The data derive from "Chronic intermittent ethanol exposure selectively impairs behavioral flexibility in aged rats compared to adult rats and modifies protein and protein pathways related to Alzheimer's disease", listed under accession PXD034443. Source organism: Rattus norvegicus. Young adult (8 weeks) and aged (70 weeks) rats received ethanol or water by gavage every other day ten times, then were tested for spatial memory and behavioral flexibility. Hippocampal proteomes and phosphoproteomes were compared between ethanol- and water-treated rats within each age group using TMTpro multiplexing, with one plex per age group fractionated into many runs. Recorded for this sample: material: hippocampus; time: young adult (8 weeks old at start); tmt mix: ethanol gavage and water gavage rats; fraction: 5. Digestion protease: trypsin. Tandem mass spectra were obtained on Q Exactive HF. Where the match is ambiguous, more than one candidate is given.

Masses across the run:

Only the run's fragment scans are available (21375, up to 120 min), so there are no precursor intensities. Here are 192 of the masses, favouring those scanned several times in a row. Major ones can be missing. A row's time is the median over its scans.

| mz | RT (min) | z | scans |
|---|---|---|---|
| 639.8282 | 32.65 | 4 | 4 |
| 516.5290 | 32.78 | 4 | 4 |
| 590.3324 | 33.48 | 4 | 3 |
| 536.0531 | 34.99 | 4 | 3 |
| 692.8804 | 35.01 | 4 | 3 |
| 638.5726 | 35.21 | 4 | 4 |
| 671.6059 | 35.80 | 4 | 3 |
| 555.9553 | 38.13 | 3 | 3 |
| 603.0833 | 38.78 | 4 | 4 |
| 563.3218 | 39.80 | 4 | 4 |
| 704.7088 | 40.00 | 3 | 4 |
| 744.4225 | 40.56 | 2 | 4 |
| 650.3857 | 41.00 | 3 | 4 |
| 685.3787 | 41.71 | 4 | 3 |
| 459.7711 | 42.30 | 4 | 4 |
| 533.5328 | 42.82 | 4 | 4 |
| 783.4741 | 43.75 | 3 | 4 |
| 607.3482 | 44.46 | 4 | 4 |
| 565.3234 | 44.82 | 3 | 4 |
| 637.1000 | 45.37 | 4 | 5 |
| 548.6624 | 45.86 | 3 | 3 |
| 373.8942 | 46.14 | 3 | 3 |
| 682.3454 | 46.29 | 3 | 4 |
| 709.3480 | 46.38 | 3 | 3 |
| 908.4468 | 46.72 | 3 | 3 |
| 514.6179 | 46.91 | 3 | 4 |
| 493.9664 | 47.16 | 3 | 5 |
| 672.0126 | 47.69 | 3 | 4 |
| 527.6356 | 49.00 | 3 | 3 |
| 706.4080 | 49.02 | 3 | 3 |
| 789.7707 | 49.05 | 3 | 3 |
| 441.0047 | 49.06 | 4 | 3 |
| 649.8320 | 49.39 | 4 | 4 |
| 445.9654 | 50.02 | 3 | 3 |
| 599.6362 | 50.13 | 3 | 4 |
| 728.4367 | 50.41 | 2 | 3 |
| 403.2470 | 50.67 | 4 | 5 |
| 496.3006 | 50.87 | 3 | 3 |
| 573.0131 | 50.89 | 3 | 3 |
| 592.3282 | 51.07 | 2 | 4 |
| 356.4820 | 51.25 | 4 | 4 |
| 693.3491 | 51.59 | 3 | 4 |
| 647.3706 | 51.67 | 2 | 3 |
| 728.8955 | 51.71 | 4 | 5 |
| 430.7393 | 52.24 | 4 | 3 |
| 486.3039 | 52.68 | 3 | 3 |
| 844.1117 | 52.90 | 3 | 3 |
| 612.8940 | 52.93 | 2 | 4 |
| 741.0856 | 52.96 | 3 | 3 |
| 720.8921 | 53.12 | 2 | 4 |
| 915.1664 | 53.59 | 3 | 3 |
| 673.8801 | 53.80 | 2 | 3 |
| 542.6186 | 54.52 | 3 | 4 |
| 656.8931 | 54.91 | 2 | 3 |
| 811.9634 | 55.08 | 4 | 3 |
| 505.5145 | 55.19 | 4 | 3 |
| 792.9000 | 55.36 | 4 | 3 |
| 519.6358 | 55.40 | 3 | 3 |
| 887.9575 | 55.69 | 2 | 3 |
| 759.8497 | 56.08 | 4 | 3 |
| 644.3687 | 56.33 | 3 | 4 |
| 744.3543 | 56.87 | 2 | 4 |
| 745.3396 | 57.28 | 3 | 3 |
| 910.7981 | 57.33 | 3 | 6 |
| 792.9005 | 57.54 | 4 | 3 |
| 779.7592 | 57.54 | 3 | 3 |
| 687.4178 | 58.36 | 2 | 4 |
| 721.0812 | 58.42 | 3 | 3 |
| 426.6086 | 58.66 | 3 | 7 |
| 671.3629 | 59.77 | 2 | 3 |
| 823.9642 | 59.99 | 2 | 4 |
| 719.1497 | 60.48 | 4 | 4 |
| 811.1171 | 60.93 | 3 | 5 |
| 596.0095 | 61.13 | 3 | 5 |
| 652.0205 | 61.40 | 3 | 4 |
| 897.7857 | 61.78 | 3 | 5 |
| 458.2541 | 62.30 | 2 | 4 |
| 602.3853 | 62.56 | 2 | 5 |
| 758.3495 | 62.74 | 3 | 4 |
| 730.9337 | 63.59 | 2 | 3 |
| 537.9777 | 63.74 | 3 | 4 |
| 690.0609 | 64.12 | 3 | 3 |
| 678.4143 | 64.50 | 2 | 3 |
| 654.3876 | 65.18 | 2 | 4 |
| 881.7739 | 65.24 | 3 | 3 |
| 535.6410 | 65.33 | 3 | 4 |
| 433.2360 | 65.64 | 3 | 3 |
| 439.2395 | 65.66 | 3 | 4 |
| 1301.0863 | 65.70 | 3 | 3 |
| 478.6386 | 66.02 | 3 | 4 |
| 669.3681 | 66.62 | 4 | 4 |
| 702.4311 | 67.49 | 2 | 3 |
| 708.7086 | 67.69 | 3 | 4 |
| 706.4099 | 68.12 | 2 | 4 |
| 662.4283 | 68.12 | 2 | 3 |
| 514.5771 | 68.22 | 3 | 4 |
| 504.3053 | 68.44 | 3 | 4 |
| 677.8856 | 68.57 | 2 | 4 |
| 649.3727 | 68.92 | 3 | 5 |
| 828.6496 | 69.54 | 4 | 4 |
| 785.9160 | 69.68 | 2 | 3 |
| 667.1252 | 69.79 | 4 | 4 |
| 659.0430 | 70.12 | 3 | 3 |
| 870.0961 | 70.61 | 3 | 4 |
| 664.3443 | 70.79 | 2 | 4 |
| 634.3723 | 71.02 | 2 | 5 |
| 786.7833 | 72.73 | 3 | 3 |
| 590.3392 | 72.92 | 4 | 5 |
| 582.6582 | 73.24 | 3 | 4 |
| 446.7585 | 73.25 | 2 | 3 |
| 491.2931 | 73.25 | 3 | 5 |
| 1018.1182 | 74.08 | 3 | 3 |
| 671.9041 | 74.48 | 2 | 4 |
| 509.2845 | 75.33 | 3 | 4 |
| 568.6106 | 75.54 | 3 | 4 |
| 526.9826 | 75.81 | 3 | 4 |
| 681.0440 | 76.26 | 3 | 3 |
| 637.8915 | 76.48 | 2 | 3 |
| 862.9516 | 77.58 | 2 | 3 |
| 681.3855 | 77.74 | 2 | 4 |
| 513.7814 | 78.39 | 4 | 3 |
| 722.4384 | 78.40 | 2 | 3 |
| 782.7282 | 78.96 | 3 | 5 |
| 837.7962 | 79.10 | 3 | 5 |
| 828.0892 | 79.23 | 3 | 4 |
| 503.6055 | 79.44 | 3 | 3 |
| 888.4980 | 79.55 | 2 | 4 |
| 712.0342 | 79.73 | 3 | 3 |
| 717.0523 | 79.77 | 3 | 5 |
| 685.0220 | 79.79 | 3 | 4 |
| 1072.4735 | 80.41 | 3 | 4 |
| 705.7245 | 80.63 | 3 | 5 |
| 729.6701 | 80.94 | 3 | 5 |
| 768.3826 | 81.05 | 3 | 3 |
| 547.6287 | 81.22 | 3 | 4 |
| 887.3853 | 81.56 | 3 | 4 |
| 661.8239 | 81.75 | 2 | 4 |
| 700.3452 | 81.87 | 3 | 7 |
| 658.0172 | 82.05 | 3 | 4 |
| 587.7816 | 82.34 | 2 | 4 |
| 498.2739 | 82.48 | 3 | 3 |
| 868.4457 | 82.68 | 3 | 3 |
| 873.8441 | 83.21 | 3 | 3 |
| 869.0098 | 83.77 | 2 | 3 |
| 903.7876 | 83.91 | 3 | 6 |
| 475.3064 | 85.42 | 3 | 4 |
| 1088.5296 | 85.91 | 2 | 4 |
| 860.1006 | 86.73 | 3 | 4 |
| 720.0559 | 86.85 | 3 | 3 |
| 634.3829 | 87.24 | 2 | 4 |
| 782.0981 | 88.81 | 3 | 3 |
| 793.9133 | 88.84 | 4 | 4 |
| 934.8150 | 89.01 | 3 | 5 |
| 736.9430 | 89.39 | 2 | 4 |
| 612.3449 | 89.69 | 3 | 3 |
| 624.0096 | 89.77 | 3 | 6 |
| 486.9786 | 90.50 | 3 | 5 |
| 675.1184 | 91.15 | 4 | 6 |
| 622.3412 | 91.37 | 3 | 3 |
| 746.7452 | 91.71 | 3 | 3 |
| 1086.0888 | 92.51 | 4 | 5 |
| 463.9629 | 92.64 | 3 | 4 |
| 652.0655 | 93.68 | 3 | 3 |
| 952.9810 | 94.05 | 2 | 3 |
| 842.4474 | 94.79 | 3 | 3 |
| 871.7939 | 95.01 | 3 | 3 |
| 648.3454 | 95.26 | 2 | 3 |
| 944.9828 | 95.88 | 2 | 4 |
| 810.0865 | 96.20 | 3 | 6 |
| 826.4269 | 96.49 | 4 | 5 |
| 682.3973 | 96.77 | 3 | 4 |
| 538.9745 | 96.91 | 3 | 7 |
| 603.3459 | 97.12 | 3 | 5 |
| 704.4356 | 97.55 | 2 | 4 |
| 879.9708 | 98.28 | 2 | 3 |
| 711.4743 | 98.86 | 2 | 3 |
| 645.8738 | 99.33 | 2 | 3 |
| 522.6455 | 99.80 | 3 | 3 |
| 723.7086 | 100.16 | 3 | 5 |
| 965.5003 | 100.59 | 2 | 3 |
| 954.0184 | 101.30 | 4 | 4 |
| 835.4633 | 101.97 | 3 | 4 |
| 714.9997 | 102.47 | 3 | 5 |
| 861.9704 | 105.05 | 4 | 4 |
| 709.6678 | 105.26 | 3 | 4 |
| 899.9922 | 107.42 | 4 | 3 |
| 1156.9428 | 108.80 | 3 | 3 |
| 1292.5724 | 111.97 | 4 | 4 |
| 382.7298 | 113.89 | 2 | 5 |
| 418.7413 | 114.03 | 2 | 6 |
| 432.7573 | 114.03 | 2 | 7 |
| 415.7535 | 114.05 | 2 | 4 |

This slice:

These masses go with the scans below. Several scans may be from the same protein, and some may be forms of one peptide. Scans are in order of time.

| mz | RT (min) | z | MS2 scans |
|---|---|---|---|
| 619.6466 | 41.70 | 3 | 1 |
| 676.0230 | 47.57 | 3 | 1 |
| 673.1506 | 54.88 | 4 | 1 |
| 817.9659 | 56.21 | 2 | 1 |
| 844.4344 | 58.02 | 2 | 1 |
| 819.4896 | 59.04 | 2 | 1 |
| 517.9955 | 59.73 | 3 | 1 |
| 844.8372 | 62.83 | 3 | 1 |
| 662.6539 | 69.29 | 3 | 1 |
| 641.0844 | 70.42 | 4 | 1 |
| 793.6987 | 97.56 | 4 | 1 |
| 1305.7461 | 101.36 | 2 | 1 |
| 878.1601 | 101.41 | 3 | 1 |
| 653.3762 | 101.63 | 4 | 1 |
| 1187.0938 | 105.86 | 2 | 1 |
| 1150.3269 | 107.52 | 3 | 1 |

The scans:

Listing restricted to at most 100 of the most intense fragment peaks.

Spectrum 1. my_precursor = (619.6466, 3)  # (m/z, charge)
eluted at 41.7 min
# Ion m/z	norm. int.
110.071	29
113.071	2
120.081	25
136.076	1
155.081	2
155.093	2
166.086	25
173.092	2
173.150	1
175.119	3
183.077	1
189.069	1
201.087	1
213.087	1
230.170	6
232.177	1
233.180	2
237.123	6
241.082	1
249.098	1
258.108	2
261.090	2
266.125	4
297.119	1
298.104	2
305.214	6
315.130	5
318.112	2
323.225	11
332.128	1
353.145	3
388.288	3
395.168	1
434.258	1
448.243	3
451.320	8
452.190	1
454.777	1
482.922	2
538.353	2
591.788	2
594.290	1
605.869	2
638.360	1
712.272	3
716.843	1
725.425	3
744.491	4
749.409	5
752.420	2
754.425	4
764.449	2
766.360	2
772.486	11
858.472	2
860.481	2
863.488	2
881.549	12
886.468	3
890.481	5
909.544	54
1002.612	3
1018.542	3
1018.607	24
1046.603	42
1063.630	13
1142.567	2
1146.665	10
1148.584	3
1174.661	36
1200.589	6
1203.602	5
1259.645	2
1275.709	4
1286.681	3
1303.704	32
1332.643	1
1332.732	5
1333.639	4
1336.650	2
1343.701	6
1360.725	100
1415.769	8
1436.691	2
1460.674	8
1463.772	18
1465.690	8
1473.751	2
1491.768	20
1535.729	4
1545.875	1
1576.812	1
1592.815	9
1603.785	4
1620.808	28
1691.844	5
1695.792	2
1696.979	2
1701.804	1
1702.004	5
Rank 1: no reliable match

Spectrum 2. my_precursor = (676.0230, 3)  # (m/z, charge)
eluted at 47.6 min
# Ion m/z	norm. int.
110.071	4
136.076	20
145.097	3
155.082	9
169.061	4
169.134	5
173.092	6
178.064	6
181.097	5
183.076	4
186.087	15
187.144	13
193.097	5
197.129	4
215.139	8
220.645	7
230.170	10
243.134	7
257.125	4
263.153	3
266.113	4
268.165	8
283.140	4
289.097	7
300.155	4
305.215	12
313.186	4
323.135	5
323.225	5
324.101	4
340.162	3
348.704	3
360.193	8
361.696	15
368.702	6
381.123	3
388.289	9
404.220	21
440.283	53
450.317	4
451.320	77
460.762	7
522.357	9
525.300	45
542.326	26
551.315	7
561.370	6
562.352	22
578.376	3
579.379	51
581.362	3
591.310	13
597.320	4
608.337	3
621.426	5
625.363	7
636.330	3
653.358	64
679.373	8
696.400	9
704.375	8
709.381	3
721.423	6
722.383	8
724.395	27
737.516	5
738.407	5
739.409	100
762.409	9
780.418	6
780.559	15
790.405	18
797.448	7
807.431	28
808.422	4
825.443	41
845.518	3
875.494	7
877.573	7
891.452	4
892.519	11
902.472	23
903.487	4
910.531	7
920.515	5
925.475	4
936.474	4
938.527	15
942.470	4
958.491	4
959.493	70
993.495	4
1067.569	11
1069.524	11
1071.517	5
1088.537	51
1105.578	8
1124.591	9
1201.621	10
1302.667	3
Rank 1: [TMTpro]-YGQATIEGYC[Carbamidomethyl]QK[TMTpro], confident, 99%
From: Phosphoacetylglucosamine mutase (Pgm3, A6I1U8)
Peak identities: 451.32 (y1); 579.38 (y2); 739.41 (y3); 902.47 (y4); 959.49 (y5); 1088.54 (y6); 1201.62 (y7); 1302.67 (y8); 525.30 (b2); 653.36 (b3); 724.40 (b4); 825.44 (b5); 938.53 (b6); 1067.57 (b7); 1124.59 (b8); 561.37 (y2-H2O); 562.35 (y2-NH3); 722.38 (y3-NH3); 361.70 (y3-NH3(2+)); 942.47 (y5-NH3); 1071.52 (y6-NH3); 636.33 (b3-NH3); 807.43 (b5-H2O); 808.42 (b5-NH3); 920.52 (b6-H2O); 440.28 (a1); 625.36 (a3); 696.40 (a4); 797.45 (a5); 910.53 (a6); 145.10 (internal-AT-CO); 155.08 (internal-AT-H2O); 173.09 (internal-AT); 186.09 (internal-GQ); 187.14 (internal-TI-CO); 197.13 (internal-TI-H2O); 215.14 (internal-TI); 243.13 (internal-IE); 257.13 (internal-GQA); 289.10 (internal-C[Carbamidomethyl]Q); 300.16 (internal-IEG); 324.10 (internal-YC[Carbamidomethyl]); 381.12 (internal-GYC[Carbamidomethyl]); 136.08 (Y immonium); 305.22 (tag ion)

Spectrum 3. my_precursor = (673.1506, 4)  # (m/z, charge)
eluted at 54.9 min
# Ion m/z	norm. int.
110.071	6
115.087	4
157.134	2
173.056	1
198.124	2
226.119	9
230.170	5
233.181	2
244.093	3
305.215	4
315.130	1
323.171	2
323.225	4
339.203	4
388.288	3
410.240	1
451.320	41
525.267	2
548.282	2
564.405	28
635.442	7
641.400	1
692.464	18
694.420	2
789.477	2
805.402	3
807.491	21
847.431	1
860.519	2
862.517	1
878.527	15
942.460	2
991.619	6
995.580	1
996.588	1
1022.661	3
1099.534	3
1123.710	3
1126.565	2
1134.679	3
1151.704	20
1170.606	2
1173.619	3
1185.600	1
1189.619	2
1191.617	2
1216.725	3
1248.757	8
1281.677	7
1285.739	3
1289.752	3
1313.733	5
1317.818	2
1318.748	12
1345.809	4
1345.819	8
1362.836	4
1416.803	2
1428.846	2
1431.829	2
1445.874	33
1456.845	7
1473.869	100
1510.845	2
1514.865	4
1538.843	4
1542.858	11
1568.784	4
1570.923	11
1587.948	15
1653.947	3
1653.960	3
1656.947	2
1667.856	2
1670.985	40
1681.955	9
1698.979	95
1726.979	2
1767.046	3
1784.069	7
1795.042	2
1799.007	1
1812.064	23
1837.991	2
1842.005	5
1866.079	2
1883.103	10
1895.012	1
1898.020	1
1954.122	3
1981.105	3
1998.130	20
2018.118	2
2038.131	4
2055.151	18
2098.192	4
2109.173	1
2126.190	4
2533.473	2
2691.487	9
Rank 1: [TMTpro]-RK[TMTpro]EEPPQPQLAN[Deamidated]GALK[TMTpro], confident, 99%
From: Similar to RIKEN cDNA 1110008F13 (Rab5if, F7F1P2)
Peak identities: 451.32 (y1); 564.41 (y2); 635.44 (y3); 692.46 (y4); 807.49 (y5); 878.53 (y6); 991.62 (y7); 1216.73 (y9); 1022.66 (b3); 1151.70 (b4); 1248.76 (b5); 1345.81 (b6); 1473.87 (b7); 1570.92 (b8); 1698.98 (b9); 1812.06 (b10); 1883.10 (b11); 1998.13 (b12); 2055.15 (b13); 2126.19 (b14); 1134.68 (b4-NH3); 1456.85 (b7-NH3); 1681.96 (b9-NH3); 1795.04 (b10-NH3); 1866.08 (b11-NH3); 1981.11 (b12-NH3); 2038.13 (b13-NH3); 2109.17 (b14-NH3); 1123.71 (a4); 1317.82 (a6); 1445.87 (a7); 1670.99 (a9); 1784.07 (a10); 2098.19 (a14); 173.06 (internal-N[Deamidated]G); 198.12 (internal-PQ-CO); 226.12 (internal-PQ); 244.09 (internal-AN[Deamidated]G); 315.13 (internal-AN[Deamidated]GA); 323.17 (internal-PPQ); 339.20 (internal-PQL); 410.24 (internal-PQLA); 525.27 (internal-PQLAN[Deamidated]); 548.28 (internal-PPQPQ); 305.22 (tag ion)

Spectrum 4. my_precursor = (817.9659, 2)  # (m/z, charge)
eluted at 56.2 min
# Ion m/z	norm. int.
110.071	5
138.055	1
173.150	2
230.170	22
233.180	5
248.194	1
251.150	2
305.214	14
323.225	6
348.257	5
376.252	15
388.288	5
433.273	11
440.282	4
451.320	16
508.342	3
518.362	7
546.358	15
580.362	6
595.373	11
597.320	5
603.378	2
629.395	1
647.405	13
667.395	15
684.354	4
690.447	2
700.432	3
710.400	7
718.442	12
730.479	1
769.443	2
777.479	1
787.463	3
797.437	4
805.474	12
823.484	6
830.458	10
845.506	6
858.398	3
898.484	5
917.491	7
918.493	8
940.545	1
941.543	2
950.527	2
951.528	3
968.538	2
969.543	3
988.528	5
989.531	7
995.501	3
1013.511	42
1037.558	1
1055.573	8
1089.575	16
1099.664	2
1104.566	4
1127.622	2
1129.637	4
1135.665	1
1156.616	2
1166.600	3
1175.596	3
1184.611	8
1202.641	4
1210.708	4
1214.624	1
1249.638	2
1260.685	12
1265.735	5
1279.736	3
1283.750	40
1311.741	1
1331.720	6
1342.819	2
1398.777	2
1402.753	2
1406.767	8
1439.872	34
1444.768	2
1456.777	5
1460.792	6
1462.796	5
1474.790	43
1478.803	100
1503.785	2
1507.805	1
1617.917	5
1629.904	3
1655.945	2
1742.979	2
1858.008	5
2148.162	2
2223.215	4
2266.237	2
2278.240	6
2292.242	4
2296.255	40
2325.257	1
Rank 1: [TMTpro]-AGITASYSEK[TMTpro], confident, 99%
From: Cation-independent mannose-6-phosphate receptor (Igf2r, G3V824)
Peak identities: 451.32 (y1); 580.36 (y2); 667.40 (y3); 830.46 (y4); 917.49 (y5); 988.53 (y6); 1089.58 (y7); 376.25 (b1); 433.27 (b2); 546.36 (b3); 647.41 (b4); 718.44 (b5); 805.47 (b6); 968.54 (b7); 1055.57 (b8); 1184.61 (b9); 629.40 (b4-H2O); 700.43 (b5-H2O); 787.46 (b6-H2O); 950.53 (b7-H2O); 1037.56 (b8-H2O); 1166.60 (b9-H2O); 348.26 (a1); 518.36 (a3); 690.45 (a5); 777.48 (a6); 940.55 (a7); 1156.62 (a9); 305.21 (tag ion); 918.49 (y5 M+1); 969.54 (b7 M+1)

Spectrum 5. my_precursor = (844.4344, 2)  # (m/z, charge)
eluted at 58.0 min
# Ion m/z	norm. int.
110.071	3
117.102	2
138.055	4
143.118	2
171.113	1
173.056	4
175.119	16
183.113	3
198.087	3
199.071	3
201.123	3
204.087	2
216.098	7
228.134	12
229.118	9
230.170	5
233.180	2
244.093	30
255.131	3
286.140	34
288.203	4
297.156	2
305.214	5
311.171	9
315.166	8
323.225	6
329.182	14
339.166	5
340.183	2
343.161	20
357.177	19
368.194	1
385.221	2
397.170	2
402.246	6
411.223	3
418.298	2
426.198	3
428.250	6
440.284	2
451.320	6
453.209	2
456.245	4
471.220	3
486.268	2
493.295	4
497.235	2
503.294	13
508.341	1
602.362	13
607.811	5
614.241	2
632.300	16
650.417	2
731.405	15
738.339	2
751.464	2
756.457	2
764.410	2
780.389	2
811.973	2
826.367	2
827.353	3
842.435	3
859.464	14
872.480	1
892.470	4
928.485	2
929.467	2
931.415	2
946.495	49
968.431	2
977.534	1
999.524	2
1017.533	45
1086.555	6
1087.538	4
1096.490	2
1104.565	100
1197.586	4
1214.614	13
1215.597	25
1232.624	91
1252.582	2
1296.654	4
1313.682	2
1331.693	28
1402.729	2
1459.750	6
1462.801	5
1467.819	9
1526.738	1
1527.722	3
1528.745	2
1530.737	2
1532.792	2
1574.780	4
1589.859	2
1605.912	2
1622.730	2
Rank 1: IDGAVQSASQEVTNLR, confident, 99%
From: Kazrin (Kazn, Q5FWS6)
Peak identities: 175.12 (y1); 288.20 (y2); 402.25 (y3); 503.29 (y4); 602.36 (y5); 731.41 (y6); 859.46 (y7); 946.50 (y8); 1017.53 (y9); 1104.57 (y10); 1232.62 (y11); 1331.69 (y12); 1402.73 (y13); 1459.75 (y14); 1574.78 (y15); 229.12 (b2); 286.14 (b3); 357.18 (b4); 456.25 (b5); 385.22 (y3-NH3); 486.27 (y4-NH3); 842.44 (y7-NH3); 928.49 (y8-H2O); 929.47 (y8-NH3); 999.52 (y9-H2O); 1086.56 (y10-H2O); 1087.54 (y10-NH3); 1214.61 (y11-H2O); 1215.60 (y11-NH3); 607.81 (y11-H2O(2+)); 1313.68 (y12-H2O); 339.17 (b4-H2O); 201.12 (a2); 329.18 (a4); 428.25 (a5); 143.12 (internal-AV-CO); 171.11 (internal-AV); 173.06 (internal-DG); 198.09 (internal-QS-H2O); 216.10 (internal-QS); 228.13 (internal-VQ); 244.09 (internal-DGA); 297.16 (internal-VQS-H2O); 315.17 (internal-VQS); 343.16 (internal-DGAV)

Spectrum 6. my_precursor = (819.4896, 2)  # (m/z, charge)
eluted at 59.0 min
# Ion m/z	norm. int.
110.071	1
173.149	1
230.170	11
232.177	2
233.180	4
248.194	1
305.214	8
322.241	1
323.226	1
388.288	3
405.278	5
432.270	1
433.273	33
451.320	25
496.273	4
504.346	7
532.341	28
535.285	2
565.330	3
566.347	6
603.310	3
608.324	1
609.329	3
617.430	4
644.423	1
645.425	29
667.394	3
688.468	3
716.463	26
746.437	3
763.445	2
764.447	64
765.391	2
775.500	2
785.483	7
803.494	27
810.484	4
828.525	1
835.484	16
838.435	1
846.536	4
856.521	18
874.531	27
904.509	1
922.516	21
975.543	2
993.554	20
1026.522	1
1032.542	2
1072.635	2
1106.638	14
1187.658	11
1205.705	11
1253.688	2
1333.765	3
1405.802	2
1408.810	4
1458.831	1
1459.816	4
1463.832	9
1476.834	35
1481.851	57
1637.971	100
Rank 1: [TMTpro]-QVLASAPTDK[TMTpro], confident, 99%
From: Pyrroline-5-carboxylate reductase 3 (Pycr3, A0A8I5Y6S6)
Peak identities: 451.32 (y1); 566.35 (y2); 667.39 (y3); 764.45 (y4); 835.48 (y5); 922.52 (y6); 993.55 (y7); 1106.64 (y8); 1205.71 (y9); 433.27 (b1); 532.34 (b2); 645.43 (b3); 716.46 (b4); 803.49 (b5); 874.53 (b6); 1072.64 (b8); 1187.66 (b9); 746.44 (y4-H2O); 904.51 (y6-H2O); 975.54 (y7-H2O); 785.48 (b5-H2O); 856.52 (b6-H2O); 405.28 (a1); 504.35 (a2); 617.43 (a3); 688.47 (a4); 775.50 (a5); 846.54 (a6); 810.48 (precursor-H2O(2+)); 1637.97 (precursor); 305.21 (tag ion)

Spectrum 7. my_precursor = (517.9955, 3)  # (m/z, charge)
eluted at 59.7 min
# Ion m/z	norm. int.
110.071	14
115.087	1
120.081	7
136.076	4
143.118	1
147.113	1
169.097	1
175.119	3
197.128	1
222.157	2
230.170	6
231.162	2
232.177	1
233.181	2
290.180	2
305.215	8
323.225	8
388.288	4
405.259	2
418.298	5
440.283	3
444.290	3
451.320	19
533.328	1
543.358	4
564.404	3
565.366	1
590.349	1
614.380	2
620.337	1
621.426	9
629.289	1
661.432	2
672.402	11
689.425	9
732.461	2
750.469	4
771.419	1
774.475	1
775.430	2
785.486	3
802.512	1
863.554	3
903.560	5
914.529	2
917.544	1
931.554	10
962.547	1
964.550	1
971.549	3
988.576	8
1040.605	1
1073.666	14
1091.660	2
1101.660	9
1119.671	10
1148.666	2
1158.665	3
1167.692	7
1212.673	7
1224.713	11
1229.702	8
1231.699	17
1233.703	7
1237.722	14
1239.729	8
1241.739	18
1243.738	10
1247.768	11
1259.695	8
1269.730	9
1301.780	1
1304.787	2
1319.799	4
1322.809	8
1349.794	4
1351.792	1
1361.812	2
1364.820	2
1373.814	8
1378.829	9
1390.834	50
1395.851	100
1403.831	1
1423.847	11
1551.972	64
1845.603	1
Rank 1: [TMTpro]-RVELEGLK[TMTpro], confident, 99%
From: High affinity cGMP-specific 3',5'-cyclic phosphodiesterase 9A (Pde9a, Q8QZV1)
Peak identities: 451.32 (y1); 564.40 (y2); 621.43 (y3); 750.47 (y4); 863.55 (y5); 1091.66 (y7); 231.16 (b1(2+)); 689.43 (b3); 802.51 (b4); 931.55 (b5); 988.58 (b6); 1101.66 (b7); 732.46 (y4-H2O); 543.36 (b2-NH3); 672.40 (b3-NH3); 785.49 (b4-NH3); 914.53 (b5-NH3); 971.55 (b6-NH3); 661.43 (a3); 903.56 (a5); 1073.67 (a7); 1551.97 (precursor); 305.22 (tag ion)

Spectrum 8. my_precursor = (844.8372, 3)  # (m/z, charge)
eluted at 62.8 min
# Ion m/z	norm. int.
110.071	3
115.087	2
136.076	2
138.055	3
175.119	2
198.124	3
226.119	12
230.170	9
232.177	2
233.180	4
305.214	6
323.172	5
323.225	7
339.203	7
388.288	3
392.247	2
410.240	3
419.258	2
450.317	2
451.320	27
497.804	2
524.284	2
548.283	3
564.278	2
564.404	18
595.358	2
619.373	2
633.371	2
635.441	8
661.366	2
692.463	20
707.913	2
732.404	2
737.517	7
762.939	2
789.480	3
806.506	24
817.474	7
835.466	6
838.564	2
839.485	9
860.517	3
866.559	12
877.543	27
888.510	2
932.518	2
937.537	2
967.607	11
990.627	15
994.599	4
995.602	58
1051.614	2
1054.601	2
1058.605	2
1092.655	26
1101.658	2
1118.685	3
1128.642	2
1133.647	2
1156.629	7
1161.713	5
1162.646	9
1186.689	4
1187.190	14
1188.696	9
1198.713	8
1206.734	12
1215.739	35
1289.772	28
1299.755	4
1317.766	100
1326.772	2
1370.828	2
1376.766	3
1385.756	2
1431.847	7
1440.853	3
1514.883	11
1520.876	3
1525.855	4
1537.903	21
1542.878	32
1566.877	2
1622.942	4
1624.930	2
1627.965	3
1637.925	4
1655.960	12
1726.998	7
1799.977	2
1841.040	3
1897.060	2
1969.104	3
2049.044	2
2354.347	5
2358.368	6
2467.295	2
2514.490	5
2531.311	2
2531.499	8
Compared with scan 3, the neutral mass is about 157.08 Da lighter. Shared peaks include that scan's y1, y2, y3 and y4. Shifted by that mass: scan 3's b12 to 1841.04 (b11 here), b14 to 1969.10 (b13 here).
Rank 1: [TMTpro]-K[TMTpro]EEPPQPQLANGALK[TMTpro], confident, 99%
From: Similar to RIKEN cDNA 1110008F13 (Rab5if, F7F1P2)
Peak identities: 451.32 (y1); 564.40 (y2); 635.44 (y3); 692.46 (y4); 806.51 (y5); 877.54 (y6); 990.63 (y7); 1118.69 (y8); 1215.74 (y9); 1440.85 (y11); 1537.90 (y12); 737.52 (b1); 866.56 (b2); 995.60 (b3); 1092.66 (b4); 595.36 (b5(2+)); 1317.77 (b6); 707.91 (b7(2+)); 1542.88 (b8); 1655.96 (b9); 1727.00 (b10); 1841.04 (b11); 1969.10 (b13); 789.48 (y5-NH3); 860.52 (y6-NH3); 1101.66 (y8-NH3); 1198.71 (y9-NH3); 1326.77 (y10-NH3); 1520.88 (y12-NH3); 1299.76 (b6-H2O); 1525.86 (b8-NH3); 762.94 (b8-H2O(2+)); 838.56 (a2); 967.61 (a3); 1289.77 (a6); 1514.88 (a8); 1627.97 (a9); 198.12 (internal-PQ-CO); 226.12 (internal-PQ); 323.17 (internal-PPQ); 339.20 (internal-PQL); 410.24 (internal-PQLA); 524.28 (internal-PQLAN); 548.28 (internal-PPQPQ); 661.37 (internal-PPQPQL); 305.21 (tag ion)

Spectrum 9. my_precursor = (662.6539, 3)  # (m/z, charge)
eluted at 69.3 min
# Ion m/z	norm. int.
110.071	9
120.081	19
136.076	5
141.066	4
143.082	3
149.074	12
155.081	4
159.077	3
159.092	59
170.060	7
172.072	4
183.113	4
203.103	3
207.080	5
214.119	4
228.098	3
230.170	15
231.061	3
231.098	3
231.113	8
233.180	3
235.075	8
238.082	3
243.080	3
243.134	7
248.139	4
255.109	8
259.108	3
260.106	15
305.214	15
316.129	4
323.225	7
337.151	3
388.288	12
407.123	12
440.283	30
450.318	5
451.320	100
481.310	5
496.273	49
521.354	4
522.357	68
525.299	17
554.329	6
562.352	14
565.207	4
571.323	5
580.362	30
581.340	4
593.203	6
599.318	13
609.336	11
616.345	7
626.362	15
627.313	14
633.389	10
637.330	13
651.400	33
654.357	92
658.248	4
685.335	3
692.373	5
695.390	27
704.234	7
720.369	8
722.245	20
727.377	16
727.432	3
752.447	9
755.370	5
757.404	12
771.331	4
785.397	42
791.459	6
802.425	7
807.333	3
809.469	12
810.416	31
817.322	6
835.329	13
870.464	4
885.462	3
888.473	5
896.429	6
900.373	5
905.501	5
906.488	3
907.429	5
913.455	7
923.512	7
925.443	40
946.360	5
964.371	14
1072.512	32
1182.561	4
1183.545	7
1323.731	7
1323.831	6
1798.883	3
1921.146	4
Rank 1: M[Oxidation]SGDWELEVNGTEAK[TMTpro], confident, 99%
From: Complement component 1 Q subcomponent-binding protein, mitochondrial (C1qbp, O35796)
Peak identities: 451.32 (y1); 522.36 (y2); 651.40 (y3); 752.45 (y4); 809.47 (y5); 923.51 (y6); 235.08 (b2); 407.12 (b4); 593.20 (b5); 722.25 (b6); 835.33 (b7); 964.37 (b8); 633.39 (y3-H2O); 791.46 (y5-H2O); 905.50 (y6-H2O); 906.49 (y6-NH3); 228.10 (b3-CH4SO); 658.25 (b6-CH4SO); 704.23 (b6-H2O); 771.33 (b7-CH4SO); 817.32 (b7-H2O); 900.37 (b8-CH4SO); 946.36 (b8-H2O); 207.08 (a2); 565.21 (a5); 807.33 (a7); 159.09 (W immonium); 305.21 (tag ion)

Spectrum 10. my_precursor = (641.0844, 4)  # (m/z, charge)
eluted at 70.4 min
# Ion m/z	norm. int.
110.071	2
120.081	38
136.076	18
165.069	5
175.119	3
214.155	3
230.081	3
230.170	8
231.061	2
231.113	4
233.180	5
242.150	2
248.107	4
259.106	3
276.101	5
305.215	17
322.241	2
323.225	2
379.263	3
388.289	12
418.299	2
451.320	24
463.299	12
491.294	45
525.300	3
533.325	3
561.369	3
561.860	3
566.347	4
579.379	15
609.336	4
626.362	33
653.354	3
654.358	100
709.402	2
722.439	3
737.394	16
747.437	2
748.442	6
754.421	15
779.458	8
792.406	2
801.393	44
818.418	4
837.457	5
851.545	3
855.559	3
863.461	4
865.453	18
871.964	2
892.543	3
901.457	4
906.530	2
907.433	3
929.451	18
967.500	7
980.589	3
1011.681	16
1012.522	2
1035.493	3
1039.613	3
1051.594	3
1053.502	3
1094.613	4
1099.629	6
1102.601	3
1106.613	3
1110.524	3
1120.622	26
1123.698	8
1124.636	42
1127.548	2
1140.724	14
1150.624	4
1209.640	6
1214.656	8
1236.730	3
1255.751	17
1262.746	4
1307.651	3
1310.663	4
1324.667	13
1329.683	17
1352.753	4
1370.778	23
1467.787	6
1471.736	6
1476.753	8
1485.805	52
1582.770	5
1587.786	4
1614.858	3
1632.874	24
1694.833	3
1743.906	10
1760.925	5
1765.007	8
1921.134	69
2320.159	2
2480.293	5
Rank 1: [TMTpro]-WYM[Oxidation]QFDDDEK[TMTpro]QK[TMTpro], confident, 99%
From: AP-2 complex subunit sigma (Ap2s1, P62744)
Peak identities: 451.32 (y1); 579.38 (y2); 1011.68 (y3); 1140.72 (y4); 1255.75 (y5); 1370.78 (y6); 1485.81 (y7); 1632.87 (y8); 1760.93 (y9); 491.29 (b1); 654.36 (b2); 801.39 (b3); 929.45 (b4); 561.37 (y2-H2O); 1123.70 (y4-NH3); 561.86 (y4-H2O(2+)); 1467.79 (y7-H2O); 1614.86 (y8-H2O); 1743.91 (y9-NH3); 871.96 (y9-H2O(2+)); 737.39 (b3-CH4SO); 865.45 (b4-CH4SO); 1012.52 (b5-CH4SO); 1127.55 (b6-CH4SO); 463.30 (a1); 626.36 (a2); 901.46 (a4); 231.06 (internal-DD); 248.11 (internal-M[Oxidation]Q-CO); 276.10 (internal-M[Oxidation]Q); 792.41 (internal-DDEK[TMTpro]); 120.08 (F immonium); 136.08 (Y immonium); 305.22 (tag ion)

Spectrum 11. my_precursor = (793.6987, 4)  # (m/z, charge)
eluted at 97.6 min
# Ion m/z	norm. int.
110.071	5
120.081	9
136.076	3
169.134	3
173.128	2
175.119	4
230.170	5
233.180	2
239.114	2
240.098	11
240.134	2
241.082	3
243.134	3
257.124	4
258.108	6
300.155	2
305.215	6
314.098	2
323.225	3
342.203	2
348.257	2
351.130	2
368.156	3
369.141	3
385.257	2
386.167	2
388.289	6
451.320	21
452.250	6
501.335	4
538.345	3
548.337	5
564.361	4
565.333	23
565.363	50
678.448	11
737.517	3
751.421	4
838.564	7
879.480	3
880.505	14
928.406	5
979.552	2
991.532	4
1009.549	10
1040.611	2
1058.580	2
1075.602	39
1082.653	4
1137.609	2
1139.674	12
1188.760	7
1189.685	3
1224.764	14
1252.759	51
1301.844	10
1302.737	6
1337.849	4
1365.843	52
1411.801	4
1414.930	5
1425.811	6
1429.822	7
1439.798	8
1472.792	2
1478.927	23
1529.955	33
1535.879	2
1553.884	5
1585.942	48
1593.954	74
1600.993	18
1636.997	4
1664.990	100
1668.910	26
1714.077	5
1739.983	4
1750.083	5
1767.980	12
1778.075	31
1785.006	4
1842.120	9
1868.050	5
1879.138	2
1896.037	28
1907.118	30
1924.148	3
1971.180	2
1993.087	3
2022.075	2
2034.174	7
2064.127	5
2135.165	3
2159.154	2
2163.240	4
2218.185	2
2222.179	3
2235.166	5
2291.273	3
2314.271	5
Rank 1: [TMTpro]-K[TMTpro]TPM[Oxidation]GIILDALEQQEDSINK[TMTpro], confident, 99%
From: PRA1 family protein 3 (Arl6ip5, Q9ES40)
Peak identities: 451.32 (y1); 565.36 (y2); 678.45 (y3); 880.51 (y5); 1009.55 (y6); 1137.61 (y7); 737.52 (b1); 838.56 (b2); 1082.65 (b4); 1139.67 (b5); 1252.76 (b6); 1365.84 (b7); 1478.93 (b8); 1593.95 (b9); 1664.99 (b10); 1778.08 (b11); 1907.12 (b12); 2163.24 (b14); 548.34 (y2-NH3); 991.53 (y6-H2O); 1188.76 (b6-CH4SO); 1301.84 (b7-CH4SO); 1414.93 (b8-CH4SO); 1529.96 (b9-CH4SO); 1600.99 (b10-CH4SO); 1714.08 (b11-CH4SO); 1971.18 (b13-CH4SO); 1224.76 (a6); 1337.85 (a7); 1637.00 (a10); 1750.08 (a11); 240.10 (internal-EQ-H2O); 243.13 (internal-LE); 257.12 (internal-QQ); 258.11 (internal-EQ); 300.16 (internal-LDA); 342.20 (internal-ILD); 368.16 (internal-EQQ-H2O); 386.17 (internal-EQQ); 305.22 (tag ion)

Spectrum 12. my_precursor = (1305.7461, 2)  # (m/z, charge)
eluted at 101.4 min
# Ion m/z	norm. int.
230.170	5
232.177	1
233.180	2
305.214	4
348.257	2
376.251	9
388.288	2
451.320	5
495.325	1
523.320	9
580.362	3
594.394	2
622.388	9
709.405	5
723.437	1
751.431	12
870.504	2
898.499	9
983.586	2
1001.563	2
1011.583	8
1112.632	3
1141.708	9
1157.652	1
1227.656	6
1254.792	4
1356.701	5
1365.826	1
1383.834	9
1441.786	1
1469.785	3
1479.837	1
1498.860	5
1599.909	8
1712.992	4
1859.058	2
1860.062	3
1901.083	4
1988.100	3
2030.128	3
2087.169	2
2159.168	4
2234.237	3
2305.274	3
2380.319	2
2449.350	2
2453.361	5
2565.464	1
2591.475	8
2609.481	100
Rank 1: [TMTpro]-AFVEFLTDEIK[TMTpro]EEK[TMTpro], confident, 99%
From: Complement component 1 Q subcomponent-binding protein, mitochondrial (C1qbp, O35796)
Peak identities: 451.32 (y1); 580.36 (y2); 709.41 (y3); 1141.71 (y4); 1254.79 (y5); 1383.83 (y6); 1498.86 (y7); 1599.91 (y8); 1712.99 (y9); 1860.06 (y10); 376.25 (b1); 523.32 (b2); 622.39 (b3); 751.43 (b4); 898.50 (b5); 1011.58 (b6); 1112.63 (b7); 1227.66 (b8); 1356.70 (b9); 1469.79 (b10); 1365.83 (y6-H2O); 348.26 (a1); 495.33 (a2); 594.39 (a3); 723.44 (a4); 870.50 (a5); 983.59 (a6); 1441.79 (a10); 305.21 (tag ion)

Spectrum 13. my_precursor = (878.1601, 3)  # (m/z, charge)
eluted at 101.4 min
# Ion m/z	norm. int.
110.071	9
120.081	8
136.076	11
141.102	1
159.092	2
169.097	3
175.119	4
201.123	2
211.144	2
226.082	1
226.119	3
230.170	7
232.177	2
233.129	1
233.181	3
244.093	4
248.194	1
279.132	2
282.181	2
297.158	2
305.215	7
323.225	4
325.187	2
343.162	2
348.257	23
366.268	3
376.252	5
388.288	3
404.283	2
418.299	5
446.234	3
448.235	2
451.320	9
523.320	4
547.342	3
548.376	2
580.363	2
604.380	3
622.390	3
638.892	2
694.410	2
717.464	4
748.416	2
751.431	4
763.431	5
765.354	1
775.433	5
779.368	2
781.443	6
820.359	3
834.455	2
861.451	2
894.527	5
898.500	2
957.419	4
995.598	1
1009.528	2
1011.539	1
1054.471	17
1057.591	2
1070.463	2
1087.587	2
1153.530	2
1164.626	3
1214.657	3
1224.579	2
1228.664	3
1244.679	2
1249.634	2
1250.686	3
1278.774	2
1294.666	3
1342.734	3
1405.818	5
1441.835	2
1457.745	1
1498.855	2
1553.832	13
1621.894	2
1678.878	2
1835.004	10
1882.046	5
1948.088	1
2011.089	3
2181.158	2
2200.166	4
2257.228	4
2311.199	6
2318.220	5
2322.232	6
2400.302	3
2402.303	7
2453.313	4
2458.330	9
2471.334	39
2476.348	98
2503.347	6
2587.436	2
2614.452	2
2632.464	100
Rank 1: [TMTpro]-AFVEFLTDEIK[TMTpro]EEK[TMTpro] + a sodium ion in place of a proton (+21.982 Da) (site open), tentative, 40%
From: Complement component 1 Q subcomponent-binding protein, mitochondrial (C1qbp, O35796), if the peptide is right
Peak identities: 451.32 (y1); 580.36 (y2); 638.89 (y5(2+)); 1405.82 (y6); 1621.89 (y8); 1882.05 (y10); 2011.09 (y11); 2257.23 (y13); 376.25 (b1); 523.32 (b2); 622.39 (b3); 751.43 (b4); 898.50 (b5); 694.41 (y6-H2O(2+)); 604.38 (b3-H2O); 348.26 (a1); 2632.46 (precursor); 120.08 (F immonium); 305.22 (tag ion)

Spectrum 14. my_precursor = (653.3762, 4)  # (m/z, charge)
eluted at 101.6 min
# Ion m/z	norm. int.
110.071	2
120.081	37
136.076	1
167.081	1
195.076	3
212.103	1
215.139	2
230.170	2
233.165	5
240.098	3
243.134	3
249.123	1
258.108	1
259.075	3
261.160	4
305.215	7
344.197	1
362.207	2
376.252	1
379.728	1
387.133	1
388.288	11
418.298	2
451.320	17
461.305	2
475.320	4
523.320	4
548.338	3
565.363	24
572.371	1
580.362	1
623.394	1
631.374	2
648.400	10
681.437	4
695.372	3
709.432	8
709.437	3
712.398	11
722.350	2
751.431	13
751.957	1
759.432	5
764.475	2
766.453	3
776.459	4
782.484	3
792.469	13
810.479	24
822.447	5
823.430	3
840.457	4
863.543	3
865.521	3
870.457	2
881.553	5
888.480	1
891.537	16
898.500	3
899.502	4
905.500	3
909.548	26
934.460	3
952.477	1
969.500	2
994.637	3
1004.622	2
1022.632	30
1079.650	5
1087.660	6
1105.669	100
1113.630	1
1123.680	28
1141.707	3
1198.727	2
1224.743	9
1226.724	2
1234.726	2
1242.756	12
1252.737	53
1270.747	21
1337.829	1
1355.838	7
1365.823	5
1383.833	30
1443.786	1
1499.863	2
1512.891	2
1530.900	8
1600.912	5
The same neutral mass as scan 12, in a different charge state and at about the same time. Shared peaks include scan 12's b1, b2, b4, b5, y1, y2, y4 and y6.
Rank 1: [TMTpro]-AFVEFLTDEIK[TMTpro]EEK[TMTpro], confident, 99%
From: Complement component 1 Q subcomponent-binding protein, mitochondrial (C1qbp, O35796)
Peak identities: 451.32 (y1); 580.36 (y2); 1141.71 (y4); 1383.83 (y6); 376.25 (b1); 523.32 (b2); 751.43 (b4); 898.50 (b5); 1365.82 (y6-H2O); 344.20 (internal-FLT-H2O); 362.21 (internal-FLT); 120.08 (F immonium); 305.22 (tag ion)

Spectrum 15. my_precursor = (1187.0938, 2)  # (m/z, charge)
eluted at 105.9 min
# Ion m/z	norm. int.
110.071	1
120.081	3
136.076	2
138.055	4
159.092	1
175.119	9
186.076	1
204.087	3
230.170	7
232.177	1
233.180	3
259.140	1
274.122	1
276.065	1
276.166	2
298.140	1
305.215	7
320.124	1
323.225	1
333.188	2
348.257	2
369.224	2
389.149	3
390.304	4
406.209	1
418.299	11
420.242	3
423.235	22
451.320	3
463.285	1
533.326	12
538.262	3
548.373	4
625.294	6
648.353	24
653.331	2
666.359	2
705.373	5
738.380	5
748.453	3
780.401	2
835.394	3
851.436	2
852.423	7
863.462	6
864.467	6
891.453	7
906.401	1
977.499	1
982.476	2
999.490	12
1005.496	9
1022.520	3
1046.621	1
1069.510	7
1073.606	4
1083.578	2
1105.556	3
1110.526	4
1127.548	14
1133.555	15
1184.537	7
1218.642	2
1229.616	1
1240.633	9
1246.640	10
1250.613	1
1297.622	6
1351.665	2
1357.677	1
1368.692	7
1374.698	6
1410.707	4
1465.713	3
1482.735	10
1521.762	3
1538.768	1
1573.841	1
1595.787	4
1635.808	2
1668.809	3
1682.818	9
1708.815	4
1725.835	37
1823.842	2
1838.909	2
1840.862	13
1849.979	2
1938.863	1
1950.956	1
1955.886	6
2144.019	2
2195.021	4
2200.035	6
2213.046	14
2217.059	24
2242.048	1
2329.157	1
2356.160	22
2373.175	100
Rank 1: [TMTpro]-LDDGWNQIQFNLSDFTR, confident, 99%
From: Cilia- and flagella-associated protein 20 (Cfap20, Q499T7)
Peak identities: 175.12 (y1); 276.17 (y2); 423.24 (y3); 538.26 (y4); 625.29 (y5); 738.38 (y6); 852.42 (y7); 999.49 (y8); 1127.55 (y9); 1240.63 (y10); 1368.69 (y11); 1482.74 (y12); 1668.81 (y13); 1725.84 (y14); 1840.86 (y15); 1955.89 (y16); 418.30 (b1); 533.33 (b2); 648.35 (b3); 705.37 (b4); 891.45 (b5); 1005.50 (b6); 1133.56 (b7); 1246.64 (b8); 1374.70 (b9); 1521.76 (b10); 1635.81 (b11); 1950.96 (b14); 259.14 (y2-NH3); 406.21 (y3-NH3); 835.39 (y7-NH3); 1110.53 (y9-NH3); 1351.67 (y11-NH3); 1465.71 (y12-NH3); 1708.82 (y14-NH3); 1823.84 (y15-NH3); 1938.86 (y16-NH3); 1229.62 (b8-NH3); 1357.68 (b9-NH3); 390.30 (a1); 863.46 (a5); 977.50 (a6); 1105.56 (a7); 1218.64 (a8); 2373.18 (precursor); 120.08 (F immonium); 159.09 (W immonium); 305.22 (tag ion); 864.47 (a5 M+1)

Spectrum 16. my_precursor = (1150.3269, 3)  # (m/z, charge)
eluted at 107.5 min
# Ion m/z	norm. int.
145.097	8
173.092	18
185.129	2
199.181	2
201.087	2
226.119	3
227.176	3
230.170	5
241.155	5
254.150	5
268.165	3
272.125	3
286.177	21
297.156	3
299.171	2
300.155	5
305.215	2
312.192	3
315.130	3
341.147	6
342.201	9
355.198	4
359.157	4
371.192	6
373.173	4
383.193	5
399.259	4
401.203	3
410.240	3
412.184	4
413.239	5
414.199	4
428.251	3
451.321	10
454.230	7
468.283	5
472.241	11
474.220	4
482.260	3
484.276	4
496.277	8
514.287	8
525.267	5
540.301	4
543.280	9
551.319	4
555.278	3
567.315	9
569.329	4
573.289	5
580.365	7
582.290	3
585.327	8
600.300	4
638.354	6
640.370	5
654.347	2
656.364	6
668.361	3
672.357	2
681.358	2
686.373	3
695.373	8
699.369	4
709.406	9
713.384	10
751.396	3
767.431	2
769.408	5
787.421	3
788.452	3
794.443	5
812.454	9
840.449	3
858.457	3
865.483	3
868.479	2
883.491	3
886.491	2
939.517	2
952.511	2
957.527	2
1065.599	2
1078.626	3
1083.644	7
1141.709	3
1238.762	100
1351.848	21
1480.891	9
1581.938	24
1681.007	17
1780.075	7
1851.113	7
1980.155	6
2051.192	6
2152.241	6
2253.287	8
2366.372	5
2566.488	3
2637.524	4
Rank 1: TALLDAAGVASLLTTAEAVVTEIPK[TMTpro]EEK[TMTpro], confident, 99%
From: 60 kDa heat shock protein, mitochondrial (Hspd1, P63039)
Peak identities: 451.32 (y1); 580.37 (y2); 709.41 (y3); 1141.71 (y4); 1238.76 (y5); 1351.85 (y6); 1480.89 (y7); 1581.94 (y8); 1681.01 (y9); 1780.08 (y10); 1851.11 (y11); 1980.16 (y12); 2051.19 (y13); 2152.24 (y14); 2253.29 (y15); 2366.37 (y16); 2566.49 (y18); 2637.52 (y19); 173.09 (b2); 286.18 (b3); 399.26 (b4); 514.29 (b5); 585.33 (b6); 656.36 (b7); 713.38 (b8); 812.45 (b9); 883.49 (b10); 268.17 (b3-H2O); 496.28 (b5-H2O); 567.32 (b6-H2O); 638.35 (b7-H2O); 695.37 (b8-H2O); 794.44 (b9-H2O); 865.48 (b10-H2O); 952.51 (b11-H2O); 1065.60 (b12-H2O); 145.10 (a2); 185.13 (internal-AL); 199.18 (internal-LL-CO); 201.09 (internal-AE); 227.18 (internal-LL); 272.13 (internal-AEA); 299.17 (internal-AAGV); 300.16 (internal-LDA); 315.13 (internal-DAAG); 342.20 (internal-LLD); 371.19 (internal-LDAA); 373.17 (internal-TAEA); 413.24 (internal-ALLD); 788.45 (internal-PK[TMTpro]EE); 305.22 (tag ion)

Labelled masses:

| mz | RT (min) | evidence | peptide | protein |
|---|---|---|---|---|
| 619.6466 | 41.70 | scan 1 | unknown | - |
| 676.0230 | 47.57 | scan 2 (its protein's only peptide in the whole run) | [TMTpro]-YGQATIEGYC[Carbamidomethyl]QK[TMTpro] | Pgm3 (rests on one peptide) |
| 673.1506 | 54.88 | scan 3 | [TMTpro]-RK[TMTpro]EEPPQPQLAN[Deamidated]GALK[TMTpro] | Rab5if |
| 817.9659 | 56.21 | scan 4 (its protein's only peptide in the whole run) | [TMTpro]-AGITASYSEK[TMTpro] | Igf2r (rests on one peptide) |
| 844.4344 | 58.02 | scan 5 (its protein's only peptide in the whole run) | IDGAVQSASQEVTNLR | Kazn (rests on one peptide) |
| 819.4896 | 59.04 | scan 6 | [TMTpro]-QVLASAPTDK[TMTpro] | Pycr3 |
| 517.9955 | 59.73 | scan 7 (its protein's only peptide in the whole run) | [TMTpro]-RVELEGLK[TMTpro] | Pde9a (rests on one peptide) |
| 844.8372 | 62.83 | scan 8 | [TMTpro]-K[TMTpro]EEPPQPQLANGALK[TMTpro] | Rab5if |
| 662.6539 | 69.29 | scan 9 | M[Oxidation]SGDWELEVNGTEAK[TMTpro] | C1qbp |
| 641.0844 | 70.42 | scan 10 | [TMTpro]-WYM[Oxidation]QFDDDEK[TMTpro]QK[TMTpro] | Ap2s1 |
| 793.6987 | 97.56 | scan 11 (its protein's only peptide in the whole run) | [TMTpro]-K[TMTpro]TPM[Oxidation]GIILDALEQQEDSINK[TMTpro] | Arl6ip5 (rests on one peptide) |
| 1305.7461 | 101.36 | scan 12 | [TMTpro]-AFVEFLTDEIK[TMTpro]EEK[TMTpro] | C1qbp |
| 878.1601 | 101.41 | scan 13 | [TMTpro]-AFVEFLTDEIK[TMTpro]EEK[TMTpro] and a sodium ion in place of a proton (+21.982 Da), position not fixed by the fragments (only a guess) | C1qbp, if the peptide is right |
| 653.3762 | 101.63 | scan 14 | [TMTpro]-AFVEFLTDEIK[TMTpro]EEK[TMTpro] | C1qbp |
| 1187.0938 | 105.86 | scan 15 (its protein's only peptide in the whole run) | [TMTpro]-LDDGWNQIQFNLSDFTR | Cfap20 (rests on one peptide) |
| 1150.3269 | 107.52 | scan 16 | TALLDAAGVASLLTTAEAVVTEIPK[TMTpro]EEK[TMTpro] | Hspd1 |

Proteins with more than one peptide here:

- Scans 3 and 8: 2 peptides of Similar to RIKEN cDNA 1110008F13 (Rab5if, F7F1P2). These scans cover residues 6-21 of its 129 residues.
- Scans 9, 12 and 14: 2 peptides of Complement component 1 Q subcomponent-binding protein, mitochondrial (C1qbp, O35796). These scans cover residues 79-92 and 103-117 of its 279 residues. Scan 13 may belong here too.